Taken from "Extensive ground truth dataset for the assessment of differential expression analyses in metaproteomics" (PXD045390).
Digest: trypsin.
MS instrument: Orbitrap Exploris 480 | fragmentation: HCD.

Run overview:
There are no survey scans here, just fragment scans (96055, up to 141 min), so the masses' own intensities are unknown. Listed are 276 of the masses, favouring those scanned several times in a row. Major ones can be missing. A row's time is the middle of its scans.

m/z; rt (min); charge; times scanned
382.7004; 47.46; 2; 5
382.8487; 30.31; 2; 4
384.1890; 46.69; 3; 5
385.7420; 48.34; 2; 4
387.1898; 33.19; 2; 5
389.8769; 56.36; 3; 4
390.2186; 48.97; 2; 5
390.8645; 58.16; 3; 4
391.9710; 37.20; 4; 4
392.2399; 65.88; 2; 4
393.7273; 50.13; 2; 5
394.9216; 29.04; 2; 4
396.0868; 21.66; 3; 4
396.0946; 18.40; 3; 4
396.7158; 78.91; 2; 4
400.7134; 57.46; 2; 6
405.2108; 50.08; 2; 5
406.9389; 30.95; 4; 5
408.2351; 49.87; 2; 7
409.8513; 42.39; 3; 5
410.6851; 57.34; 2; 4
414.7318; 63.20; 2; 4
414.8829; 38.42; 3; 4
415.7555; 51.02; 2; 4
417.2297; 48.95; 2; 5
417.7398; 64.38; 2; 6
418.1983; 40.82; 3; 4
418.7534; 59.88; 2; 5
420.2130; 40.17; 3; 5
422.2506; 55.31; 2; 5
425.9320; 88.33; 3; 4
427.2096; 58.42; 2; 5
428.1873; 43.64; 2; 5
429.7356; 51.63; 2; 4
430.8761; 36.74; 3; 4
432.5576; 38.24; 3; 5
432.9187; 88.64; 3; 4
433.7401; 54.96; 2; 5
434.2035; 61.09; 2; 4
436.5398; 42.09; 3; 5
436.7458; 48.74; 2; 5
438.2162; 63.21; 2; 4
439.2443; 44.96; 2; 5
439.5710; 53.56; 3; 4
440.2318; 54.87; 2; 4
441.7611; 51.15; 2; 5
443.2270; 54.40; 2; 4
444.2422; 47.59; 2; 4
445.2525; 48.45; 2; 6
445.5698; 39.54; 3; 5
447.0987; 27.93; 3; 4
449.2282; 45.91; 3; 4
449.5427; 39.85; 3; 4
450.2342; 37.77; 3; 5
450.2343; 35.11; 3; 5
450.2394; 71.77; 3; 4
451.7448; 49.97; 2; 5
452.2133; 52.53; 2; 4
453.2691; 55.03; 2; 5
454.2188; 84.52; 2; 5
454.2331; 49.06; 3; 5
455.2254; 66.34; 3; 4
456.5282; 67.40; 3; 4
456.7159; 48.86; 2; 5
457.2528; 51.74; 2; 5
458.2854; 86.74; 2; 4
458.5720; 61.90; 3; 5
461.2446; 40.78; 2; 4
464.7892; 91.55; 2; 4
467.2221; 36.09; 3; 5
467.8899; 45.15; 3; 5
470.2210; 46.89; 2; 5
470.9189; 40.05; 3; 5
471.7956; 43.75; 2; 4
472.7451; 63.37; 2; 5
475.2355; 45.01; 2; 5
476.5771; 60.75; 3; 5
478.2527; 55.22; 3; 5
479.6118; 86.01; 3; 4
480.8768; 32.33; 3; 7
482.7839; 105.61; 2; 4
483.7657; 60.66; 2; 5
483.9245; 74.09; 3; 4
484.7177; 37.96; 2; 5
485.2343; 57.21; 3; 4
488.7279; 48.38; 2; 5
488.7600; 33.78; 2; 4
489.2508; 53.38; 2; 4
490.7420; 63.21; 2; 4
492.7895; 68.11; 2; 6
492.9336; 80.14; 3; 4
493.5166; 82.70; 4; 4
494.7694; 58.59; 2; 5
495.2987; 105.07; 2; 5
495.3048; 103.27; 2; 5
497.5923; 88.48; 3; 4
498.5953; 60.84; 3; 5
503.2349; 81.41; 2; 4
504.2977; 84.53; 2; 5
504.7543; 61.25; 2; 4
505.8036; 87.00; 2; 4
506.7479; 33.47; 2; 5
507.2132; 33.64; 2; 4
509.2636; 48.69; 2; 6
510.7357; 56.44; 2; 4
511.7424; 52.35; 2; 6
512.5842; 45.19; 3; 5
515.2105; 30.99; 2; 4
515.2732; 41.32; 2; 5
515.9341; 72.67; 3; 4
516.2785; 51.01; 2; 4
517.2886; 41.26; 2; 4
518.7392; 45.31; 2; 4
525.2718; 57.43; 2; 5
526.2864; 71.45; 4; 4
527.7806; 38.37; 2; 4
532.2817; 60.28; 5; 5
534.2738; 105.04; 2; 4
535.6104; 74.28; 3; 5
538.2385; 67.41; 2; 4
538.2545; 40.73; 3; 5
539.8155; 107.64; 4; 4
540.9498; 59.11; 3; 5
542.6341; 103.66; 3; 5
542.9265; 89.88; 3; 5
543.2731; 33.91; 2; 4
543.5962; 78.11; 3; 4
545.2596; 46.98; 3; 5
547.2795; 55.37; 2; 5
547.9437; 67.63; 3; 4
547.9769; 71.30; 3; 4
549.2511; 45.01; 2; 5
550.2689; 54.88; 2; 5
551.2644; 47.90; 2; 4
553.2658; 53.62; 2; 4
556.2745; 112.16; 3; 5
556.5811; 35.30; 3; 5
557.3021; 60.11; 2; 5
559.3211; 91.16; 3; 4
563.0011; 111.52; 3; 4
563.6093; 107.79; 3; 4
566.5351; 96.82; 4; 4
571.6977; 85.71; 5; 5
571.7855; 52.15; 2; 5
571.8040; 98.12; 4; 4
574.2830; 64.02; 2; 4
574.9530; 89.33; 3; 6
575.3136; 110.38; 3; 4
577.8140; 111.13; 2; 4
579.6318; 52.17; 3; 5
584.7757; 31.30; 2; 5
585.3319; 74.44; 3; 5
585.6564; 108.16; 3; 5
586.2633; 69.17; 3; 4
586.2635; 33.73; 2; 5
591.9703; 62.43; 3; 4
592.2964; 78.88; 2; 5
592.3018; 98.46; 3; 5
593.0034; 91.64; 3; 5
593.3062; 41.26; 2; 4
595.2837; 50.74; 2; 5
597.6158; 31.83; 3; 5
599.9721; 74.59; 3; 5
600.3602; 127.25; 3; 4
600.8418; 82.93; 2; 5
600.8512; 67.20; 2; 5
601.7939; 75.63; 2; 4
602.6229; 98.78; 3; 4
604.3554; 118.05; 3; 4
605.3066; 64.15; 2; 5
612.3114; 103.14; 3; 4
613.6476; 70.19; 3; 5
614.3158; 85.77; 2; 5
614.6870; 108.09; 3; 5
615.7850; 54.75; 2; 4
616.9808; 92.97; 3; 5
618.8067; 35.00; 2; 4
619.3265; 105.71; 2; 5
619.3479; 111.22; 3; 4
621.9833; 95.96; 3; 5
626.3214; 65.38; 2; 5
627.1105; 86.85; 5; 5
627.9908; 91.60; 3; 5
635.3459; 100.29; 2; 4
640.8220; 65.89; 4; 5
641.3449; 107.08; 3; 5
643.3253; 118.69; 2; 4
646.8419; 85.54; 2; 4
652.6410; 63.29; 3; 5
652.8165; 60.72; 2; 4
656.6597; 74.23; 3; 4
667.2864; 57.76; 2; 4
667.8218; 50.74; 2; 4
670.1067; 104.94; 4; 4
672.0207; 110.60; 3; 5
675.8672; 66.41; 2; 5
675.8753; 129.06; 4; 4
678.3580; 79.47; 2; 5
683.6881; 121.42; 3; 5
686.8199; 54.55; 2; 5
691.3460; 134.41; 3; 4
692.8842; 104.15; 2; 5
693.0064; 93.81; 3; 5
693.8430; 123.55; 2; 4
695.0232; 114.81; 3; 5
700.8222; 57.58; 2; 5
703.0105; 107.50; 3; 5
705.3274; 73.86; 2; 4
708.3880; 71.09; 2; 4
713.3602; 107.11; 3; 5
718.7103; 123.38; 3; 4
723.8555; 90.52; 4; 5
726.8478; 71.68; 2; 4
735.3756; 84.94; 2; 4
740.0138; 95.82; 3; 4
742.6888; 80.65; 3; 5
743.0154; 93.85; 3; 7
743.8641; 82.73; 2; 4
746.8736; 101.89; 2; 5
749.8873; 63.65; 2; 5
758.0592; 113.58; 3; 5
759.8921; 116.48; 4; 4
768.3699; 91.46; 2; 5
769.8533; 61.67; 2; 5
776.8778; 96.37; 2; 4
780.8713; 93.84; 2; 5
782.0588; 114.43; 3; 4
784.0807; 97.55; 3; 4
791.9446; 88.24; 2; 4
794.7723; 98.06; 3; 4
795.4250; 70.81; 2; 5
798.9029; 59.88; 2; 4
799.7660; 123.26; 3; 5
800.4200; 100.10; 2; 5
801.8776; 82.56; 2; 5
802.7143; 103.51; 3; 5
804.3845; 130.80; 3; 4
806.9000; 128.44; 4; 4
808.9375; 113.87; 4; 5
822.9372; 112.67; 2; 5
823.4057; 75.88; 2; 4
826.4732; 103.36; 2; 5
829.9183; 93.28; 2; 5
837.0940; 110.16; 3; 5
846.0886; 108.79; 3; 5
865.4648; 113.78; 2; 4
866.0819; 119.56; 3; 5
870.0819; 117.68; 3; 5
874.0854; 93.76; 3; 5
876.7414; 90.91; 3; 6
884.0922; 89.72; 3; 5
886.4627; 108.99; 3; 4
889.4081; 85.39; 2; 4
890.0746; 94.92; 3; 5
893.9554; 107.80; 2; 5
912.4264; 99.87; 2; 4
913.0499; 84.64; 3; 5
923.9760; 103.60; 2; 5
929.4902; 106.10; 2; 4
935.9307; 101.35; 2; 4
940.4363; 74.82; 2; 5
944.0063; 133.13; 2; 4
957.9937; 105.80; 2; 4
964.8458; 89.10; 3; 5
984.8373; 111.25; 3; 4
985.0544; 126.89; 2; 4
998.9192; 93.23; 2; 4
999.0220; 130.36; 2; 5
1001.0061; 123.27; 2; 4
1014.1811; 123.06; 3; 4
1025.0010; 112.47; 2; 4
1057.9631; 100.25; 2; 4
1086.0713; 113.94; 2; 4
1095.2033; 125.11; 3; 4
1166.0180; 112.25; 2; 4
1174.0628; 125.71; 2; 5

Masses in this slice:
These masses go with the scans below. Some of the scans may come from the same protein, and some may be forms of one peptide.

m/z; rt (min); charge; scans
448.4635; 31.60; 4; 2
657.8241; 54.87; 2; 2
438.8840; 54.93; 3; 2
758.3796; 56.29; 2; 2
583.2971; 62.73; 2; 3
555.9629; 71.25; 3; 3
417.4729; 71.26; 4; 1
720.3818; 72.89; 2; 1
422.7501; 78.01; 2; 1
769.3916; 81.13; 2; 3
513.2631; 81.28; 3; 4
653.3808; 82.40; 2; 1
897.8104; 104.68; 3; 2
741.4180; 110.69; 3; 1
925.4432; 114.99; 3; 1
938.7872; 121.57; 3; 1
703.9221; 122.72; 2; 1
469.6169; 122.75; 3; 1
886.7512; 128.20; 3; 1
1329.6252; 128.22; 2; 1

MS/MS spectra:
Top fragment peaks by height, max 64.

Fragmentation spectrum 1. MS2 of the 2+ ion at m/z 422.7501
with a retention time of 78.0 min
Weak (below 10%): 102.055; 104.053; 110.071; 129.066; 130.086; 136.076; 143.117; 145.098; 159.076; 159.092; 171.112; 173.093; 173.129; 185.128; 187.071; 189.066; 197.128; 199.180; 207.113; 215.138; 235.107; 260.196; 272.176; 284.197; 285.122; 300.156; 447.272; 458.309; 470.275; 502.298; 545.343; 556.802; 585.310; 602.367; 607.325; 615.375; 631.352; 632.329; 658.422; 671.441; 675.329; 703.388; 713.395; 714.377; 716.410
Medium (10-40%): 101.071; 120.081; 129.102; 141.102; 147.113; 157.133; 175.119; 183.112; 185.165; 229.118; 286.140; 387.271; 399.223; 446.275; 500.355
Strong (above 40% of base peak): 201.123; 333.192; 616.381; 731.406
Top hit: IDAVIWK
Confidence: strong
From: Exodeoxyribonuclease 7 large subunit (xseA, Q1MMN0, Rhizobium johnstonii)
Peaks accounted for: y6 (731.406), a2 (201.123), y5 (616.381), y2 (333.192), b2 (229.118), y1-H2O (129.102), y3 (446.275), y1 (147.113), int DAV (286.140), b4 (399.223), imm. W (159.092), y4 (545.343), b3 (300.156), y1-NH3 (130.086), int AV-CO (143.117), int DA (187.071), int AVI (284.197), int AV (171.112), int DA-CO (159.076), y6-H2O (713.395), int AVIW (470.275), y6-NH3 (714.377)

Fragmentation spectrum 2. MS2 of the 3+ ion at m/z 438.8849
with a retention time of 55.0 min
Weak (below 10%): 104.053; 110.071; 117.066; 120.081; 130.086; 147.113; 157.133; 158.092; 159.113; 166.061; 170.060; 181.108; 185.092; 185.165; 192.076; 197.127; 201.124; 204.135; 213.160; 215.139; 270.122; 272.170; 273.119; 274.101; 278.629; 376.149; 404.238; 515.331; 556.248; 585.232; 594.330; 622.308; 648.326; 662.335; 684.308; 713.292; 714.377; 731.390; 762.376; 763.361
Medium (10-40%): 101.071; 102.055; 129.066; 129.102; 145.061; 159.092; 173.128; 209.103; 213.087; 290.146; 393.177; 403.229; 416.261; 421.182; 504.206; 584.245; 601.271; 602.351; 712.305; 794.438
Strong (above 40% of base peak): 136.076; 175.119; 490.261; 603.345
Top hit: AHPDYQLSIDR
Confidence: very strong
From: Stress-response A/B barrel domain-containing protein (RL1430, Q1MJD5, Rhizobium johnstonii)
Peaks accounted for: y4 (490.261), y5 (603.345), y1 (175.119), imm. Y (136.076), b2 (209.103), imm. Q (101.071), y3 (403.229), b5 (584.245), b6 (712.305), y2 (290.146), int LS-CO (173.128), b4 (421.182), int PDYQ (504.206), int PD (213.087), y2-NH3 (273.119), int PDY (376.149), imm. H (110.071), a5 (556.248), int LS (201.124), y6-NH3 (714.377), a2 (181.108), y10^2+ (622.308), int PD-CO (185.092), y1-NH3 (158.092), a6 (684.308)

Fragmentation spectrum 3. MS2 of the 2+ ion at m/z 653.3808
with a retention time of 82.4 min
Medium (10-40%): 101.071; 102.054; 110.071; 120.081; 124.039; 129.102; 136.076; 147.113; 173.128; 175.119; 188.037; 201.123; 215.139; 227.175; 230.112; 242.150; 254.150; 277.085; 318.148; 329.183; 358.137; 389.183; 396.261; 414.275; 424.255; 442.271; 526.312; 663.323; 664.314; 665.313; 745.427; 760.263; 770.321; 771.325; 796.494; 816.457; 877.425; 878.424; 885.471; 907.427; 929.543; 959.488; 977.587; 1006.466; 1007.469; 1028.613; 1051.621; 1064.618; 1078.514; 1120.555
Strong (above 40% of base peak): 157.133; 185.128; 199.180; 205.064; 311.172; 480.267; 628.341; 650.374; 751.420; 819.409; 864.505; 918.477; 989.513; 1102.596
Top hit: AGLSILTGIPHAR
Confidence: strong
From: Stress-response A/B barrel domain-containing protein (RL1430, Q1MJD5, Rhizobium johnstonii)
Peaks accounted for: y8 (864.505), y7 (751.420), y4 (480.267), y6 (650.374), b4-H2O (311.172), b5-H2O (424.255), y9 (977.587), b4 (329.183), y10 (1064.618), y1 (175.119), b3 (242.150), a2 (101.071), imm. H (110.071), b5 (442.271)
Another precursor seems to contribute: GM[+15.9949]LAVDLVESEK, charge 2, m/z 653.83; its peaks: y1 (147.113), b2 (205.064), b3 (318.148), b4 (389.183), y7 (819.409), y8 (918.477), y9 (989.513), y10 (1102.596)

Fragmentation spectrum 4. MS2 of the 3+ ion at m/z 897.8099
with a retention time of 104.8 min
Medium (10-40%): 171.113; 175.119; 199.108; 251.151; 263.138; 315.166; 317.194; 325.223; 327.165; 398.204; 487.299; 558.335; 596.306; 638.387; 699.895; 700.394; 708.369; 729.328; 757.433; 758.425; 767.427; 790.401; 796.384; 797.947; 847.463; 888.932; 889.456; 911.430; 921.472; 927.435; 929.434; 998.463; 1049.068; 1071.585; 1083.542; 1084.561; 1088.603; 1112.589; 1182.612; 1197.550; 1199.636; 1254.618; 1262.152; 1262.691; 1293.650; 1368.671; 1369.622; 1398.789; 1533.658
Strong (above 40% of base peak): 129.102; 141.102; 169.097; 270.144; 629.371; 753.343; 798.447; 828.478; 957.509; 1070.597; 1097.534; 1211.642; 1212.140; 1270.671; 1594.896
Top hit: APTPTGAAEMAVPVKAELEAQAAGLAAR
Confidence: very strong
From: Exodeoxyribonuclease 7 large subunit (xseA, Q1MMN0, Rhizobium johnstonii)
Peaks accounted for: y25^2+ iso1 (1212.140), b3 (270.144), b2 (169.097), y10 (957.509), y9 (828.478), y25^2+ (1211.642), b12 (1097.534), y13 (1270.671), a2 (141.102), y16^2+ iso1 (798.447), y16 (1594.896), y11 (1070.597), y7 (629.371), y8 (757.433), y12 (1199.636), y6 (558.335), y16^2+ (797.947), y5 (487.299), int PT (199.108), b11 (998.463), y23^2+ (1112.589), y1 (175.119), int PVK (325.223), y14^2+ iso1 (700.394), y12-NH3 (1182.612), y26^2+ (1262.152), y3 (317.194), b9 (796.384), int PVKAEL (638.387), b14 (1293.650), b10 (927.435), b7 (596.306), int PTGAA (398.204), int AV (171.113), y14^2+ (699.895), int PTGA (327.165), y14 (1398.789)

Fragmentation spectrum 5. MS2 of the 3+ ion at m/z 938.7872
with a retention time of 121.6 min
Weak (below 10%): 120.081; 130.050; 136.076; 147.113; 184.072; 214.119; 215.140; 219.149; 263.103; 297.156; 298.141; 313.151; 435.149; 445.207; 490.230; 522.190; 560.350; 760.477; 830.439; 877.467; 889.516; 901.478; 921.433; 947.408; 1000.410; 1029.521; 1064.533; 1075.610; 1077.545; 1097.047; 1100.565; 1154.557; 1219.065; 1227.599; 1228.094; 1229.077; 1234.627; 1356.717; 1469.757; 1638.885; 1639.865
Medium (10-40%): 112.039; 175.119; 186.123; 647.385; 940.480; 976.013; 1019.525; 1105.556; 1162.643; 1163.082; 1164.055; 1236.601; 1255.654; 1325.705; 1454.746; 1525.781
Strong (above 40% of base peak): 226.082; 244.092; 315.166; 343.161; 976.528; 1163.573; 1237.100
Top hit: [+42.0106]-SNVFDGDSPTNLAEYSVSELSGSIKR
Confidence: very strong
From: Exodeoxyribonuclease 7 large subunit (xseA, Q1MMN0, Rhizobium johnstonii)
Peaks accounted for: b2-H2O (226.082), b3 (343.161), a3 (315.166), y23^2+ iso1 (1237.100), b2 (244.092), y9 (976.528), y23^2+ (1236.601), y21^2+ (1105.556), y14 (1525.781), y11 (1162.643), y19^2+ (1019.525), y18^2+ (976.013), y12 (1325.705), y13 (1454.746), y1 (175.119), int NV-CO (186.123), y6 (647.385), imm. F (120.081), y23-NH3^2+ (1228.094), y7 (760.477), b4 (490.230), y10 (1075.610), y22-NH3^2+ (1154.557), b1 (130.050), y5 (560.350), imm. Y (136.076), y8 (889.516), int PTN (313.151), int FDGD (435.149), int NV (214.119), y15 (1638.885), int FD (263.103), y23-H2O^2+ (1227.599), y21-NH3^2+ (1097.047)

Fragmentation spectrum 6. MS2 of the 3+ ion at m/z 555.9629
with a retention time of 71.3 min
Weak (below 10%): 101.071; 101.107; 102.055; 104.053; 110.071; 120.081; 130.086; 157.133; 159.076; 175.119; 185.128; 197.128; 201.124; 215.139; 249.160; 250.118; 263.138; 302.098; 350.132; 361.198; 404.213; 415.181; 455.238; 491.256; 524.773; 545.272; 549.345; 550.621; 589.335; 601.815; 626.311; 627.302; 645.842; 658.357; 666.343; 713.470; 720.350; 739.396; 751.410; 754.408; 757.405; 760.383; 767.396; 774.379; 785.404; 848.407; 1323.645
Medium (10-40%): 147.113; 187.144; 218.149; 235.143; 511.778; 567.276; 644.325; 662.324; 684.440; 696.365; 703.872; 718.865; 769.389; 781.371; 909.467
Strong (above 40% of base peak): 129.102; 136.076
Top hit: KTIADDIKDVYGEAK
Confidence: very strong
From: UPF0335 protein RL4065 (RL4065, Q1MBX8, Rhizobium johnstonii)
Peaks accounted for: y1-H2O (129.102), imm. Y (136.076), y7 (781.371), y2 (218.149), b6 (644.325), y14^2+ (769.389), int VY-CO (235.143), y1 (147.113), y9^2+ (511.778), int TI-CO (187.144), y5 (567.276), y8 (909.467), y13^2+ (718.865), y12^2+ (662.324), y8^2+ (455.238), b6-NH3 (627.302), y1-NH3 (130.086), y6 (666.343), b7 (757.405), int TI (215.139), y4 (404.213), int IA (185.128), y12 (1323.645), int IA-CO (157.133), b6-H2O (626.311), int VY (263.138), int IADD (415.181), int TI-H2O (197.128), a1 (101.107), int YGE (350.132), int ADD (302.098), y2-NH3 (201.124), b14^2+ (760.383), b7-H2O (739.396), imm. E (102.055)

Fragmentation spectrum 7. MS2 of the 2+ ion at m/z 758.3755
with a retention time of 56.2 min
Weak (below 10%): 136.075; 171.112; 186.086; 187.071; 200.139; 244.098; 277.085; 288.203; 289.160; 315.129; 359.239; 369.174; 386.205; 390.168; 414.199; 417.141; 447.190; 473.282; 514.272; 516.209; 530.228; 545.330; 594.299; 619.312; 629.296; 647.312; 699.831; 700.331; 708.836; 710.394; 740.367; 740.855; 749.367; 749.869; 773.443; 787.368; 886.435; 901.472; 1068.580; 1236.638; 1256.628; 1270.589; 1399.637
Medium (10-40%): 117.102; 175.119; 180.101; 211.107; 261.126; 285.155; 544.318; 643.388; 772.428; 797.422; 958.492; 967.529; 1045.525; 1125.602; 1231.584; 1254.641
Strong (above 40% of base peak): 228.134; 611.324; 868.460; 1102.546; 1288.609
Top hit: VQGEGSGEEVANAIR
Confidence: very strong
From: Exodeoxyribonuclease 7 large subunit (xseA, Q1MMN0, Rhizobium johnstonii)
Peaks accounted for: y13 (1288.609), b2 (228.134), y11 (1102.546), y9 (958.492), y5 (544.318), y7 (772.428), b2-NH3 (211.107), y6 (643.388), y10 (1045.525), b3 (285.155), y1 (175.119), y12 (1231.584), y14-H2O^2+ iso1 (700.331), y8 (901.472), y4 (473.282), y14-H2O^2+ (699.831), b4 (414.199), y14^2+ (708.836), y2 (288.203), y14-NH3 (1399.637), y3 (359.239), y13-H2O (1270.589), int VA (171.112), a4 (386.205), int GE (187.071), a2 (200.139), precursor-H2O^2+ iso1 (749.869), int QGE (315.129), int QG (186.086), precursor-H2O^2+ (749.367)
Another precursor seems to contribute: IM[+15.9949]EGTVASVPPQGGR, charge 2, m/z 757.88; its peaks: b2 (261.126), y3 (289.160), b3 (390.168), b4 (447.190), y5 (514.272), y6 (611.324), y7 (710.394), y8 (797.422), y9 (868.460), y10 (967.529), y11 (1068.580), y12 (1125.602), y13 (1254.641)

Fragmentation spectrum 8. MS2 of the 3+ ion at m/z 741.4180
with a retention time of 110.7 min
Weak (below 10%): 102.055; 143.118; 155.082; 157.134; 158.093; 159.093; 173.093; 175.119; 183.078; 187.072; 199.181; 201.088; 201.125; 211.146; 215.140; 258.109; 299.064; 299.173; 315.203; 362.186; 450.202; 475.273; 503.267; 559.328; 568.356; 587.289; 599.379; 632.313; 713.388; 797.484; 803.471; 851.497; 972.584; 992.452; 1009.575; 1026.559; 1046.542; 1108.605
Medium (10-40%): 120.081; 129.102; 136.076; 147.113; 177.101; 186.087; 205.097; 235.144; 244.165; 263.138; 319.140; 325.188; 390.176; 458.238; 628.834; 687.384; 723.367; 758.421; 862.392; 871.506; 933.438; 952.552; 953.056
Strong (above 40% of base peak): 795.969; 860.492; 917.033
Top hit: GFNALEPSGTIPRPDVLIVAR
Confidence: strong
From: Exodeoxyribonuclease 7 large subunit (xseA, Q1MMN0, Rhizobium johnstonii)
Peaks accounted for: y15^2+ (795.969), y16^2+ (860.492), y17^2+ (917.033), b3 (319.140), b4 (390.176), a2 (177.101), imm. F (120.081), y18^2+ iso1 (953.056), y18^2+ (952.552), int NA (186.087), b2 (205.097), y1 (175.119), y1-NH3 (158.093), int NAL (299.173), int TI (215.140), y19^2+ (1009.575), int IP (211.146), imm. E (102.055), y10^2+ (568.356)

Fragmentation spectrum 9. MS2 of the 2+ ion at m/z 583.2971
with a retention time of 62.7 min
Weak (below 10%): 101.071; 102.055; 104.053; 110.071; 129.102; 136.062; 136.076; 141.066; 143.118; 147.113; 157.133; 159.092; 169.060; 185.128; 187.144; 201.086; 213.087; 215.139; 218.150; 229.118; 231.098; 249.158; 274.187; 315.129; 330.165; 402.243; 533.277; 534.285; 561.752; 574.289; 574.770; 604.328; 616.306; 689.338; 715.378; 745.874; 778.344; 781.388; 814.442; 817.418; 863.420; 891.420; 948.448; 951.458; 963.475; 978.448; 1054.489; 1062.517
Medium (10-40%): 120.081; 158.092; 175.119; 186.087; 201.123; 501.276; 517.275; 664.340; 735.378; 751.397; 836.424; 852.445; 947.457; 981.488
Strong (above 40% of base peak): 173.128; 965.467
Top hit: TVETAFDQVR
Confidence: very strong
From: Exodeoxyribonuclease 7 large subunit (xseA, Q1MMN0, Rhizobium johnstonii)
Peaks accounted for: a2 (173.128), y8 (965.467), b2 (201.123), y7 (836.424), y6 (735.378), y5 (664.340), y1-NH3 (158.092), y1 (175.119), imm. F (120.081), y4 (517.275), y8-H2O (947.457), imm. Q (101.071), y3 (402.243), imm. E (102.055), b3 (330.165), y8-NH3 (948.448), int ET-H2O (213.087), int ET (231.098), int VE (229.118), y2 (274.187), precursor-H2O^2+ (574.289)

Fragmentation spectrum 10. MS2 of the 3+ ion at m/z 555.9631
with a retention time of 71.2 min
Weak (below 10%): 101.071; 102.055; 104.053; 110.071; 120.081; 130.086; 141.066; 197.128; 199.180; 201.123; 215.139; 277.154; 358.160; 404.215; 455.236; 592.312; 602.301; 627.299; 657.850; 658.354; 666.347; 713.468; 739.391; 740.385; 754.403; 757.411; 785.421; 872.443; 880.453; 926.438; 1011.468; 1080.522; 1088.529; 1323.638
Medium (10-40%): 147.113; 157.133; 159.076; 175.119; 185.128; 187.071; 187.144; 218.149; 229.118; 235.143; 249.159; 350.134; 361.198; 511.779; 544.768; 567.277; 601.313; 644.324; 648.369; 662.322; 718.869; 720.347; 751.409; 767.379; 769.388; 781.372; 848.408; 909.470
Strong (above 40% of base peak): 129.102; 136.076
The same precursor as scan 6 and at about the same time. Recurring here: scan 6's y7, y8, y8^2+, y9^2+, y12, y12^2+, y13^2+ and y14^2+.
Top hit: KTIADDIKDVYGEAK
Confidence: very strong
From: UPF0335 protein RL4065 (RL4065, Q1MBX8, Rhizobium johnstonii)
Peaks accounted for: y1-H2O (129.102), imm. Y (136.076), y7 (781.372), y14^2+ (769.388), y1 (147.113), y2 (218.149), b6 (644.324), y13^2+ (718.869), y9^2+ (511.779), y8 (909.470), y5 (567.277), y12^2+ (662.322), y1-NH3 (130.086), y8^2+ (455.236), y2-NH3 (201.123), y6 (666.347), imm. E (102.055), b7 (757.411), b6-NH3 (627.299), y12 (1323.638), y4 (404.215), b7-H2O (739.391), b7-NH3 (740.385)
Another precursor seems to contribute: ADYLIDTSHSIATTR, charge 3, m/z 555.28; its peaks: y1 (175.119), b2 (187.071), b3 (350.134), y6 (648.369), y7 (785.421), y10 (1088.529)

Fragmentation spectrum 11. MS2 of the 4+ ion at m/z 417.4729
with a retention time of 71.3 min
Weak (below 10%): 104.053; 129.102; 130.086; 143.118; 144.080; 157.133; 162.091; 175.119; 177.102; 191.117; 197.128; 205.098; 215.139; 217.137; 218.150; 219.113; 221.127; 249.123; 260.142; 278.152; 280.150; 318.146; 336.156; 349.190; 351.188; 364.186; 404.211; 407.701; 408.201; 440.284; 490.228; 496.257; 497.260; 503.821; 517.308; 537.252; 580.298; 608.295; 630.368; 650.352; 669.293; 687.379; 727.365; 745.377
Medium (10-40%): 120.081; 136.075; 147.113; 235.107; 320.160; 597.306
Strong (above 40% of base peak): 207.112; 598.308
Top hit: ITSGMIRKWNMMAK
Confidence: moderate
Peaks accounted for: y1 (147.113), y1-H2O (129.102), y3 (349.190), y1-NH3 (130.086), imm. M (104.053), b2-H2O (197.128), b5 (490.228), y2 (218.150), b2 (215.139)

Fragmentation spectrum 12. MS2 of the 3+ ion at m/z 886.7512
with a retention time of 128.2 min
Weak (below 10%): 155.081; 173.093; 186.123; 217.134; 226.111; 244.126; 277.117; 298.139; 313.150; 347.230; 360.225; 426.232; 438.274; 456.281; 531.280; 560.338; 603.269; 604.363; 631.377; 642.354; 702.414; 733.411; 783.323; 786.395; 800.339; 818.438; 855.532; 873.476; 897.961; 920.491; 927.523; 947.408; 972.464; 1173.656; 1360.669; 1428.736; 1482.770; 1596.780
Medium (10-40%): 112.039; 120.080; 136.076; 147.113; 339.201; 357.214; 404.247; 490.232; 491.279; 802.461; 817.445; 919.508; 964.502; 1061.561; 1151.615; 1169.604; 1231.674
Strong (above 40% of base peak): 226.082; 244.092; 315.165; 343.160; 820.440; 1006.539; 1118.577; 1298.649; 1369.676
Compared with scan 5, the neutral mass is about 156.11 Da lighter. The peaks in common include scan 5's b2, b3 and b4. Shifted by that mass: scan 5's y5 to 404.247 (y4 here), y6 to 491.279 (y5 here), y7 to 604.363 (y6 here), y8 to 733.411 (y7 here), y10 to 919.508 (y9 here).
Top hit: [+42.0106]-SNVFDGDSPTNLAEYSVSELSGSIK
Confidence: very strong
From: Exodeoxyribonuclease 7 large subunit (xseA, Q1MMN0, Rhizobium johnstonii)
Peaks accounted for: b3 (343.160), b2-H2O (226.082), a3 (315.165), y8 (820.440), b2 (244.092), y12 (1298.649), y13 (1369.676), y10 (1006.539), y11 (1169.604), imm. F (120.080), y9 (919.508), y5 (491.279), y4 (404.247), y1 (147.113), imm. Y (136.076), b4 (490.232), y14 (1482.770), y7 (733.411), y6 (604.363), int PTNL (426.232), y17^2+ (897.961), int PTN (313.150), y3 (347.230)

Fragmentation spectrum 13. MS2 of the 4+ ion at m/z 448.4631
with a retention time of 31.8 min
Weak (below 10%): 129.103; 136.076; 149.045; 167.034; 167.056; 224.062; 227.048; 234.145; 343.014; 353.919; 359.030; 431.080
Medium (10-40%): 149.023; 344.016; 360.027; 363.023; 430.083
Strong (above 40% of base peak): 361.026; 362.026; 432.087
Top hit: none found

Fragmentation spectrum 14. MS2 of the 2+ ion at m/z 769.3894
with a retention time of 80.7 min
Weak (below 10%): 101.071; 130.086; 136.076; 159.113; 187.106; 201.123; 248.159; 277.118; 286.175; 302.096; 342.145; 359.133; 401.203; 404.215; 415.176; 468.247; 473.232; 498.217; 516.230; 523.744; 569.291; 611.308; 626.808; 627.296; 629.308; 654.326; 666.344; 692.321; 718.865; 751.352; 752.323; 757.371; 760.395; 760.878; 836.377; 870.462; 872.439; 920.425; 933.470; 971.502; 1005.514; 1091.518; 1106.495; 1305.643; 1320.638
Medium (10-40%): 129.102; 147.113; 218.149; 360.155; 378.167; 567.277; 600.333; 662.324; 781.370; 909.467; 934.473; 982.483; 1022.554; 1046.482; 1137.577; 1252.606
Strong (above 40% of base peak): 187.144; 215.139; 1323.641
Compared with scan 6, the neutral mass is about 128.10 Da lighter. Shared peaks include that scan's y4, y5, y6, y7, y8, y12, y12^2+ and y13^2+. Shifted by that mass: that scan's b6 to 516.230 (b5 here), b7 to 629.308 (b6 here).
Top hit: TIADDIKDVYGEAK
Confidence: very strong
From: UPF0335 protein RL4065 (RL4065, Q1MBX8, Rhizobium johnstonii)
Peaks accounted for: a2 (187.144), y12 (1323.641), b2 (215.139), y12^2+ (662.324), y2 (218.149), y8 (909.467), y7 (781.370), y11 (1252.606), y1-H2O (129.102), y1 (147.113), y10 (1137.577), y9 (1022.554), int DVY (378.167), y5 (567.277), b5 (516.230), y4 (404.215), y6 (666.344), precursor-NH3^2+ (760.878), b3 (286.175), b8 (872.439), int ADD (302.096), y1-NH3 (130.086), b12 (1320.638), b9 (971.502), imm. Y (136.076), b4 (401.203), y2-NH3 (201.123), b5-H2O (498.217), y13^2+ (718.865), y11^2+ (626.808), b6-H2O (611.308), y10^2+ (569.291), y9-NH3 (1005.514), y12-H2O (1305.643), b6 (629.308)

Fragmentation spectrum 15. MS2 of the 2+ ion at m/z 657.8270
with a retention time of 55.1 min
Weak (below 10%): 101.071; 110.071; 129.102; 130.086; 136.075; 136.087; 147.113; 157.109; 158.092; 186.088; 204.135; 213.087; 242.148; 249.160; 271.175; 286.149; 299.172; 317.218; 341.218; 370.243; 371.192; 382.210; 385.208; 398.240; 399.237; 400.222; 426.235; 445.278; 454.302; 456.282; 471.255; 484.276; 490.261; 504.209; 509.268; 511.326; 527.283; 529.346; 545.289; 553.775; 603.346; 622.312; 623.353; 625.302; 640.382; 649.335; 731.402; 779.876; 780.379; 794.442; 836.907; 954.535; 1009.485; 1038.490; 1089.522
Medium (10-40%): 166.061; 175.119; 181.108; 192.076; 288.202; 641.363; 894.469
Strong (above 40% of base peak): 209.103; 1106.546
Same neutral mass as scan 2, at another charge and at about the same time. The peaks in common include that scan's b2, y1, y4, y5 and y10^2+.
Top hit: AHPDYQLSIDR
Confidence: strong
Alternative assignments: AHPDYQLSDIR - very weak
From: Stress-response A/B barrel domain-containing protein (RL1430, Q1MJD5, Rhizobium johnstonii)
Peaks accounted for, assuming the first: y9 (1106.546), b2 (209.103), y1 (175.119), a2 (181.108), y7 (894.469), imm. H (110.071), y9^2+ (553.775), y8 (1009.485), int QL (242.148), y10^2+ (622.312), int PD (213.087), y6 (731.402), imm. Y (136.075), y9-NH3 (1089.522), y5 (603.346), int PDYQ (504.209), y4 (490.261), imm. Q (101.071), y1-NH3 (158.092), y1-H2O (157.109)

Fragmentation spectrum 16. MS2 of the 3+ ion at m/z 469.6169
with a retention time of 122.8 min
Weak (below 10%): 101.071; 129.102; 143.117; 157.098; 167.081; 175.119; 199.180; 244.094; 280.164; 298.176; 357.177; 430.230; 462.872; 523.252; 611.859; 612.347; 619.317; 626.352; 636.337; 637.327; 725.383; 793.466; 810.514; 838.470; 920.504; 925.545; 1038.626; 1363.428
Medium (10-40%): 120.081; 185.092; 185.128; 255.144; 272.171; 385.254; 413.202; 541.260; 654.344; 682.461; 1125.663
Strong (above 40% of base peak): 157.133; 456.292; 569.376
Top hit: ALPSLDQLLALPR
Confidence: weak
Alternative assignments: ALPSIDQLLALPR - weak
From: Exodeoxyribonuclease 7 large subunit (xseA, Q1MMN0, Rhizobium johnstonii)
Peaks accounted for, assuming the first: y4 (456.292), a2 (157.133), y5 (569.376), b2 (185.128), int PSLDQ (541.260), y2 (272.171), int PSLDQL (654.344), y3 (385.254), int PSLD (413.202), y10 (1125.663), int PS (185.092), y2-NH3 (255.144), y6 (682.461), y8 (925.545), y9 (1038.626), b7 (725.383), y1 (175.119), int PS-CO (157.098), y7 (810.514), int LPS-H2O (280.164), imm. Q (101.071), int LPS (298.176), y11^2+ (611.859), int LDQ (357.177), b8 (838.470), int DQ (244.094), int PS-H2O (167.081)

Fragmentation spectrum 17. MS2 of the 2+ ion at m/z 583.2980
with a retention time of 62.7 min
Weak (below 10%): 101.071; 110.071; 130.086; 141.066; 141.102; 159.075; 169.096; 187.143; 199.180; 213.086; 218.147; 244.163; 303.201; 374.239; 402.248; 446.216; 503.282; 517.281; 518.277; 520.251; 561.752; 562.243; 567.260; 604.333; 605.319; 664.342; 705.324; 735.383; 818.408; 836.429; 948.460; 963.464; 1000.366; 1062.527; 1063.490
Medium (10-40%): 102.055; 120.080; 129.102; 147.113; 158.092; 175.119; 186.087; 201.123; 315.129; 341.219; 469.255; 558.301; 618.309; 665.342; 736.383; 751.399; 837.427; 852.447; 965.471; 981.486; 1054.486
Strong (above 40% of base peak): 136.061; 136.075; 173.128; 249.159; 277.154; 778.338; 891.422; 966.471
Same precursor as scan 9 and at about the same time. The peaks in common include scan 9's b2, y1, y3, y4, y5, y6, y7 and y8.
Top hit: TVETAFDQVR
Confidence: very strong
From: Exodeoxyribonuclease 7 large subunit (xseA, Q1MMN0, Rhizobium johnstonii)
Peaks accounted for: a2 (173.128), b2 (201.123), y1-NH3 (158.092), y1 (175.119), imm. F (120.080), y8 (965.471), imm. E (102.055), y5 (664.342), y7 (836.429), y4 (517.281), y6 (735.383), imm. Q (101.071), y3 (402.248), y7-H2O (818.408)

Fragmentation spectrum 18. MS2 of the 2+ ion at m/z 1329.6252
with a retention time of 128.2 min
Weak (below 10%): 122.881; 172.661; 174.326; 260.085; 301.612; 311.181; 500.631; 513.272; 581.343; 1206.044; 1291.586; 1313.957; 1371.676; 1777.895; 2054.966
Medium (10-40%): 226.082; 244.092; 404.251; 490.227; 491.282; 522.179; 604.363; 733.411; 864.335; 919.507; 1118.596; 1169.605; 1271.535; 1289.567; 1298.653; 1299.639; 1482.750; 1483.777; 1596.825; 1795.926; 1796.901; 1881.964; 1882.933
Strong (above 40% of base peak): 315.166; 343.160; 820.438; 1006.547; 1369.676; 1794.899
The same neutral mass as scan 12, at another charge and at about the same time. The peaks in common include that scan's y7, y8, y9, y10, y11, y12, y13 and y14.
Top hit: [+42.0106]-SNVFDGDSPTNLAEYSVSELSGSIK
Confidence: very strong
From: Exodeoxyribonuclease 7 large subunit (xseA, Q1MMN0, Rhizobium johnstonii)
Peaks accounted for: b3 (343.160), y8 (820.438), y17 (1794.899), y13 (1369.676), y10 (1006.547), a3 (315.166), y11 (1169.605), y12 (1298.653), b12 (1289.567), b2-H2O (226.082), y5 (491.282), b2 (244.092), b8 (864.335), y4 (404.251), y6 (604.363), b4 (490.227), y7 (733.411), y18 (1881.964), y9 (919.507), y15 (1596.825), b12-H2O (1271.535), y14 (1482.750), y17-NH3 (1777.895), int GDS (260.085)

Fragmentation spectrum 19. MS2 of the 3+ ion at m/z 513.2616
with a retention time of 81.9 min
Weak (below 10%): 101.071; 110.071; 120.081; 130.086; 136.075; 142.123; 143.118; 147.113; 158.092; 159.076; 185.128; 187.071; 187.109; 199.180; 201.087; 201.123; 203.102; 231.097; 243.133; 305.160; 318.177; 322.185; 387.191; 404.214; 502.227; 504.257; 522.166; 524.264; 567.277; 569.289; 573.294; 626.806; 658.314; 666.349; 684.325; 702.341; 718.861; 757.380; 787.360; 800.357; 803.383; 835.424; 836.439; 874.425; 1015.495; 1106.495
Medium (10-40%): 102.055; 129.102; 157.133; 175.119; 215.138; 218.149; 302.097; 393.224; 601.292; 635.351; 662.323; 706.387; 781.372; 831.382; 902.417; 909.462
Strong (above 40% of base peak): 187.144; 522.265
Same neutral mass as scan 14, at another charge. Recurring here: scan 14's y5, y6, y7, y8, y10^2+, y11^2+, y12^2+ and y13^2+.
Top hit: TIADDIKDVYGEAK
Confidence: very strong
From: UPF0335 protein RL4065 (RL4065, Q1MBX8, Rhizobium johnstonii)
Peaks accounted for: a2 (187.144), y1-H2O (129.102), imm. E (102.055), b2 (215.138), y12^2+ (662.323), int ADD (302.097), y7 (781.372), y8 (909.462), y2 (218.149), y1 (147.113), y5 (567.277), imm. Y (136.075), y4 (404.214), y4-NH3 (387.191), y6 (666.349), y2-NH3 (201.123), y10^2+ (569.289), y1-NH3 (130.086), y11^2+ (626.806), y13^2+ (718.861)
Another precursor seems to contribute: TERDVTEALEAFR, charge 3, m/z 512.93; its peaks: y1 (175.119), b2 (231.097), y2 (322.185), y3 (393.224), b4 (502.227), y4 (522.265), b5 (601.292), y5 (635.351), b6 (702.341), y6 (706.387), b7 (831.382), y7 (835.424), b8 (902.417)

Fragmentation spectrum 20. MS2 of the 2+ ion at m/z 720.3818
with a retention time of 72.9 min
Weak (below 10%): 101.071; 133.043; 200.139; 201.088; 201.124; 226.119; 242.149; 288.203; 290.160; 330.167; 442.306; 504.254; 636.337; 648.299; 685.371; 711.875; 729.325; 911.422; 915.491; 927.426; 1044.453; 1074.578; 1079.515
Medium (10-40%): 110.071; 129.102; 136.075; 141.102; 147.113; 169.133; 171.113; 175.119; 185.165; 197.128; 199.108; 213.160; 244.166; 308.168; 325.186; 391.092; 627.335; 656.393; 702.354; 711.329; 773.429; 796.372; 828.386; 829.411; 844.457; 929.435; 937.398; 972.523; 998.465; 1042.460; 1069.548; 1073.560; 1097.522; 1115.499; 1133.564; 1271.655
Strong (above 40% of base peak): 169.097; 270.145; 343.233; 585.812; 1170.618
Against scan 4, this peptide measures about 1251.66 Da lighter. The peaks in common include that scan's b2, b3, b9, b10, b11 and b12. Shifted by that mass, divided by the ion's charge: scan 4's y16 to 343.233 (y3 here), y25^2+ to 585.812 (y12^2+ here), y26^2+ to 636.337 (y13^2+ here).
Top hit: APTPTGAAEMAVPVK
Confidence: very strong
From: Exodeoxyribonuclease 7 large subunit (xseA, Q1MMN0, Rhizobium johnstonii)
Peaks accounted for: y3 (343.233), y12 (1170.618), b2 (169.097), y12^2+ (585.812), b3 (270.145), a2 (141.102), y13 (1271.655), y10 (972.523), y1 (147.113), y11 (1073.560), int PT (199.108), y13-H2O^2+ (627.335), b12 (1097.522), y1-H2O (129.102), y8 (844.457), int AV (171.113), b11 (998.465), b9 (796.372), int VP (197.128), int VP-CO (169.133), y7 (773.429), b10 (927.426), y4 (442.306), y13^2+ (636.337), precursor-NH3^2+ (711.875), b12-H2O (1079.515), int AE (201.088), a3 (242.149), y9 (915.491)

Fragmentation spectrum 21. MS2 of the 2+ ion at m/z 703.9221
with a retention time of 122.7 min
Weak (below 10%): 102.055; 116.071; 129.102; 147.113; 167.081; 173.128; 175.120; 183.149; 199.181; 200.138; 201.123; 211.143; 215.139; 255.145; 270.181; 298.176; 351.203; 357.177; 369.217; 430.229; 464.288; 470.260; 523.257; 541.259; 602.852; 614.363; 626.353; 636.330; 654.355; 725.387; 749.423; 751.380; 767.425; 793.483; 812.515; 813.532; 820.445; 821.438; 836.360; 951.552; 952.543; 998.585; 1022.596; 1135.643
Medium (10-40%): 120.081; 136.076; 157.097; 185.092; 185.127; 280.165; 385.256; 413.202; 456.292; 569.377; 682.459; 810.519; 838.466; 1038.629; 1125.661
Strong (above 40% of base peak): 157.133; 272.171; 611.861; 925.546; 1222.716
Top hit: ALPSLDQLLALPR
Confidence: weak
Alternative assignments: ALPSIDQLLALPR - weak
From: Exodeoxyribonuclease 7 large subunit (xseA, Q1MMN0, Rhizobium johnstonii)
Peaks accounted for, assuming the first: y11^2+ (611.861), y8 (925.546), y11 (1222.716), y2 (272.171), a2 (157.133), y4 (456.292), y10 (1125.661), y5 (569.377), y9 (1038.629), y7 (810.519), int PS (185.092), y3 (385.256), int PSLD (413.202), y6 (682.459), b2 (185.127), b8 (838.466), int LPS-H2O (280.165), int PS-CO (157.097), int PSLDQ (541.259), b9 (951.552), int PS-H2O (167.081), int LPS (298.176), y1 (175.120), b4-H2O (351.203), int SL (201.123), y11-H2O^2+ (602.852), b7 (725.387), y2-NH3 (255.145), b10 (1022.596), int LP-CO (183.149), int LDQ (357.177), b5-H2O (464.288), int LP (211.143), b8-NH3 (821.438), int LDQL (470.260), int SL-CO (173.128)

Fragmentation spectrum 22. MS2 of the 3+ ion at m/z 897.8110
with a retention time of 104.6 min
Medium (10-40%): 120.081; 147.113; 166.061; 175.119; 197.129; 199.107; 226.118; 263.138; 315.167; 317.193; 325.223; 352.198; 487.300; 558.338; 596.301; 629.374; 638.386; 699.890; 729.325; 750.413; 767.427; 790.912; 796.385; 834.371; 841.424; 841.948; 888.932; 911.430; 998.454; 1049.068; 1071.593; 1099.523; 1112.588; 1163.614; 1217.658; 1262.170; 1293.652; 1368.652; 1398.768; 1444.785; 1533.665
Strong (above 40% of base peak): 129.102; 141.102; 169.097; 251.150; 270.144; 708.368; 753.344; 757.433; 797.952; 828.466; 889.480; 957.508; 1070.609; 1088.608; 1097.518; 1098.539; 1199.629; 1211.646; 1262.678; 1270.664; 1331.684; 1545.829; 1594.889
The same precursor as scan 4 and at about the same time. The peaks in common include scan 4's y13, y14, y14^2+, y16, y16^2+, y23^2+, y25^2+ and y26^2+.
Top hit: APTPTGAAEMAVPVKAELEAQAAGLAAR
Confidence: very strong
From: Exodeoxyribonuclease 7 large subunit (xseA, Q1MMN0, Rhizobium johnstonii)
Peaks accounted for: y25^2+ (1211.646), b2 (169.097), b3 (270.144), b12 (1097.518), y9 (828.466), y10 (957.508), a2 (141.102), y13 (1270.664), y16 (1594.889), y16^2+ (797.952), y8 (757.433), y26^2+ iso1 (1262.678), y11 (1070.609), y12 (1199.629), y7 (629.374), y6 (558.338), y5 (487.300), y1 (175.119), b11 (998.454), int PT (199.107), int VP (197.129), int PVK (325.223), int PVKAEL (638.386), y14^2+ (699.890), y26^2+ (1262.170), y3 (317.193), b7 (596.301), b9 (796.385), y23^2+ (1112.588), b14 (1293.652), y14 (1398.768)

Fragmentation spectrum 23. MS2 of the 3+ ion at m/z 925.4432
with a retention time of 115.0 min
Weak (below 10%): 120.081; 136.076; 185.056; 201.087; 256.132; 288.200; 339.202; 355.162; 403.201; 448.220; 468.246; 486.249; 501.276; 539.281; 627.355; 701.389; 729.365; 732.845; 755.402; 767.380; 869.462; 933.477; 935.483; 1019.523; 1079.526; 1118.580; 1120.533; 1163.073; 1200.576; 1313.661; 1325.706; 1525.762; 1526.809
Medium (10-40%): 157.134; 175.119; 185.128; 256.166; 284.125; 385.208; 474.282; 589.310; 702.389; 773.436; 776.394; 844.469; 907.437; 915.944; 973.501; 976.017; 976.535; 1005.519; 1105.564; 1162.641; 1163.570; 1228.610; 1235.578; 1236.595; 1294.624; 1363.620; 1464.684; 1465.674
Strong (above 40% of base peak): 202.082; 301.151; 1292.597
Top hit: SNVFDGDSPTNLAEYSVSELSGSIKR with an M+2 precursor
Confidence: strong
From: Exodeoxyribonuclease 7 large subunit (xseA, Q1MMN0, Rhizobium johnstonii)
Peaks accounted for: b2 (202.082), b3 (301.151), y9 (976.535), y1 (175.119), y22^2+ iso1 (1163.570), y18^2+ (976.017), y23^2+ (1236.595), y11 (1162.641), b3-NH3 (284.125), y19^2+ (1019.523), y22^2+ (1163.073), b2-NH3 (185.056), imm. Y (136.076), imm. F (120.081), y12 (1325.706), b4 (448.220)

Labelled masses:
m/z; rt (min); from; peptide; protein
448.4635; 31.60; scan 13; unlabelled; -
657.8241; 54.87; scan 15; AHPDYQLSIDR; Stress-response A/B barrel domain-containing protein (Q1MJD5)
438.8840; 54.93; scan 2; AHPDYQLSIDR; Stress-response A/B barrel domain-containing protein (Q1MJD5)
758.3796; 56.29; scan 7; VQGEGSGEEVANAIR; xseA
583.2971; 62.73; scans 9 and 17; TVETAFDQVR; xseA
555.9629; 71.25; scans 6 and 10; KTIADDIKDVYGEAK; RL4065
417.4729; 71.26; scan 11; ITSGMIRKWNMMAK (uncertain); -
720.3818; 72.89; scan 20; APTPTGAAEMAVPVK; xseA
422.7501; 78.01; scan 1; IDAVIWK; xseA
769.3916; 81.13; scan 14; TIADDIKDVYGEAK; RL4065
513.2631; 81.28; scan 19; TIADDIKDVYGEAK; RL4065
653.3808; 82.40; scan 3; AGLSILTGIPHAR; Stress-response A/B barrel domain-containing protein (Q1MJD5)
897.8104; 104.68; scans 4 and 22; APTPTGAAEMAVPVKAELEAQAAGLAAR; xseA
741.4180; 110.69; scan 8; GFNALEPSGTIPRPDVLIVAR; xseA
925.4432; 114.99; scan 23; SNVFDGDSPTNLAEYSVSELSGSIKR with an M+2 precursor; xseA
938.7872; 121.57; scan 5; [+42.0106]-SNVFDGDSPTNLAEYSVSELSGSIKR; xseA
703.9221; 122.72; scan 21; ALPSLDQLLALPR (I or L uncertain); xseA
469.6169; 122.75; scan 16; ALPSLDQLLALPR (I or L uncertain); xseA
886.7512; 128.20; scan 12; [+42.0106]-SNVFDGDSPTNLAEYSVSELSGSIK; xseA
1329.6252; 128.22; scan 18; [+42.0106]-SNVFDGDSPTNLAEYSVSELSGSIK; xseA

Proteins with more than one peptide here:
- Scans 1, 4, 5, 7, 8, 9, 12, 16, 17, 18, 20, 21, 22 and 23: 9 peptides of Exodeoxyribonuclease 7 large subunit (xseA, Q1MMN0, Rhizobium johnstonii). These scans cover residues 2-37, 65-71, 182-217, 265-292 and 314-326 of its 526 residues.
- Scans 2, 3 and 15: 2 peptides of Stress-response A/B barrel domain-containing protein (RL1430, Q1MJD5, Rhizobium johnstonii). These scans cover residues 20-32 and 68-78 of its 101 residues.
- Scans 6, 10, 14 and 19: 2 peptides of UPF0335 protein RL4065 (RL4065, Q1MBX8, Rhizobium johnstonii). These scans cover residues 27-41 of its 87 residues.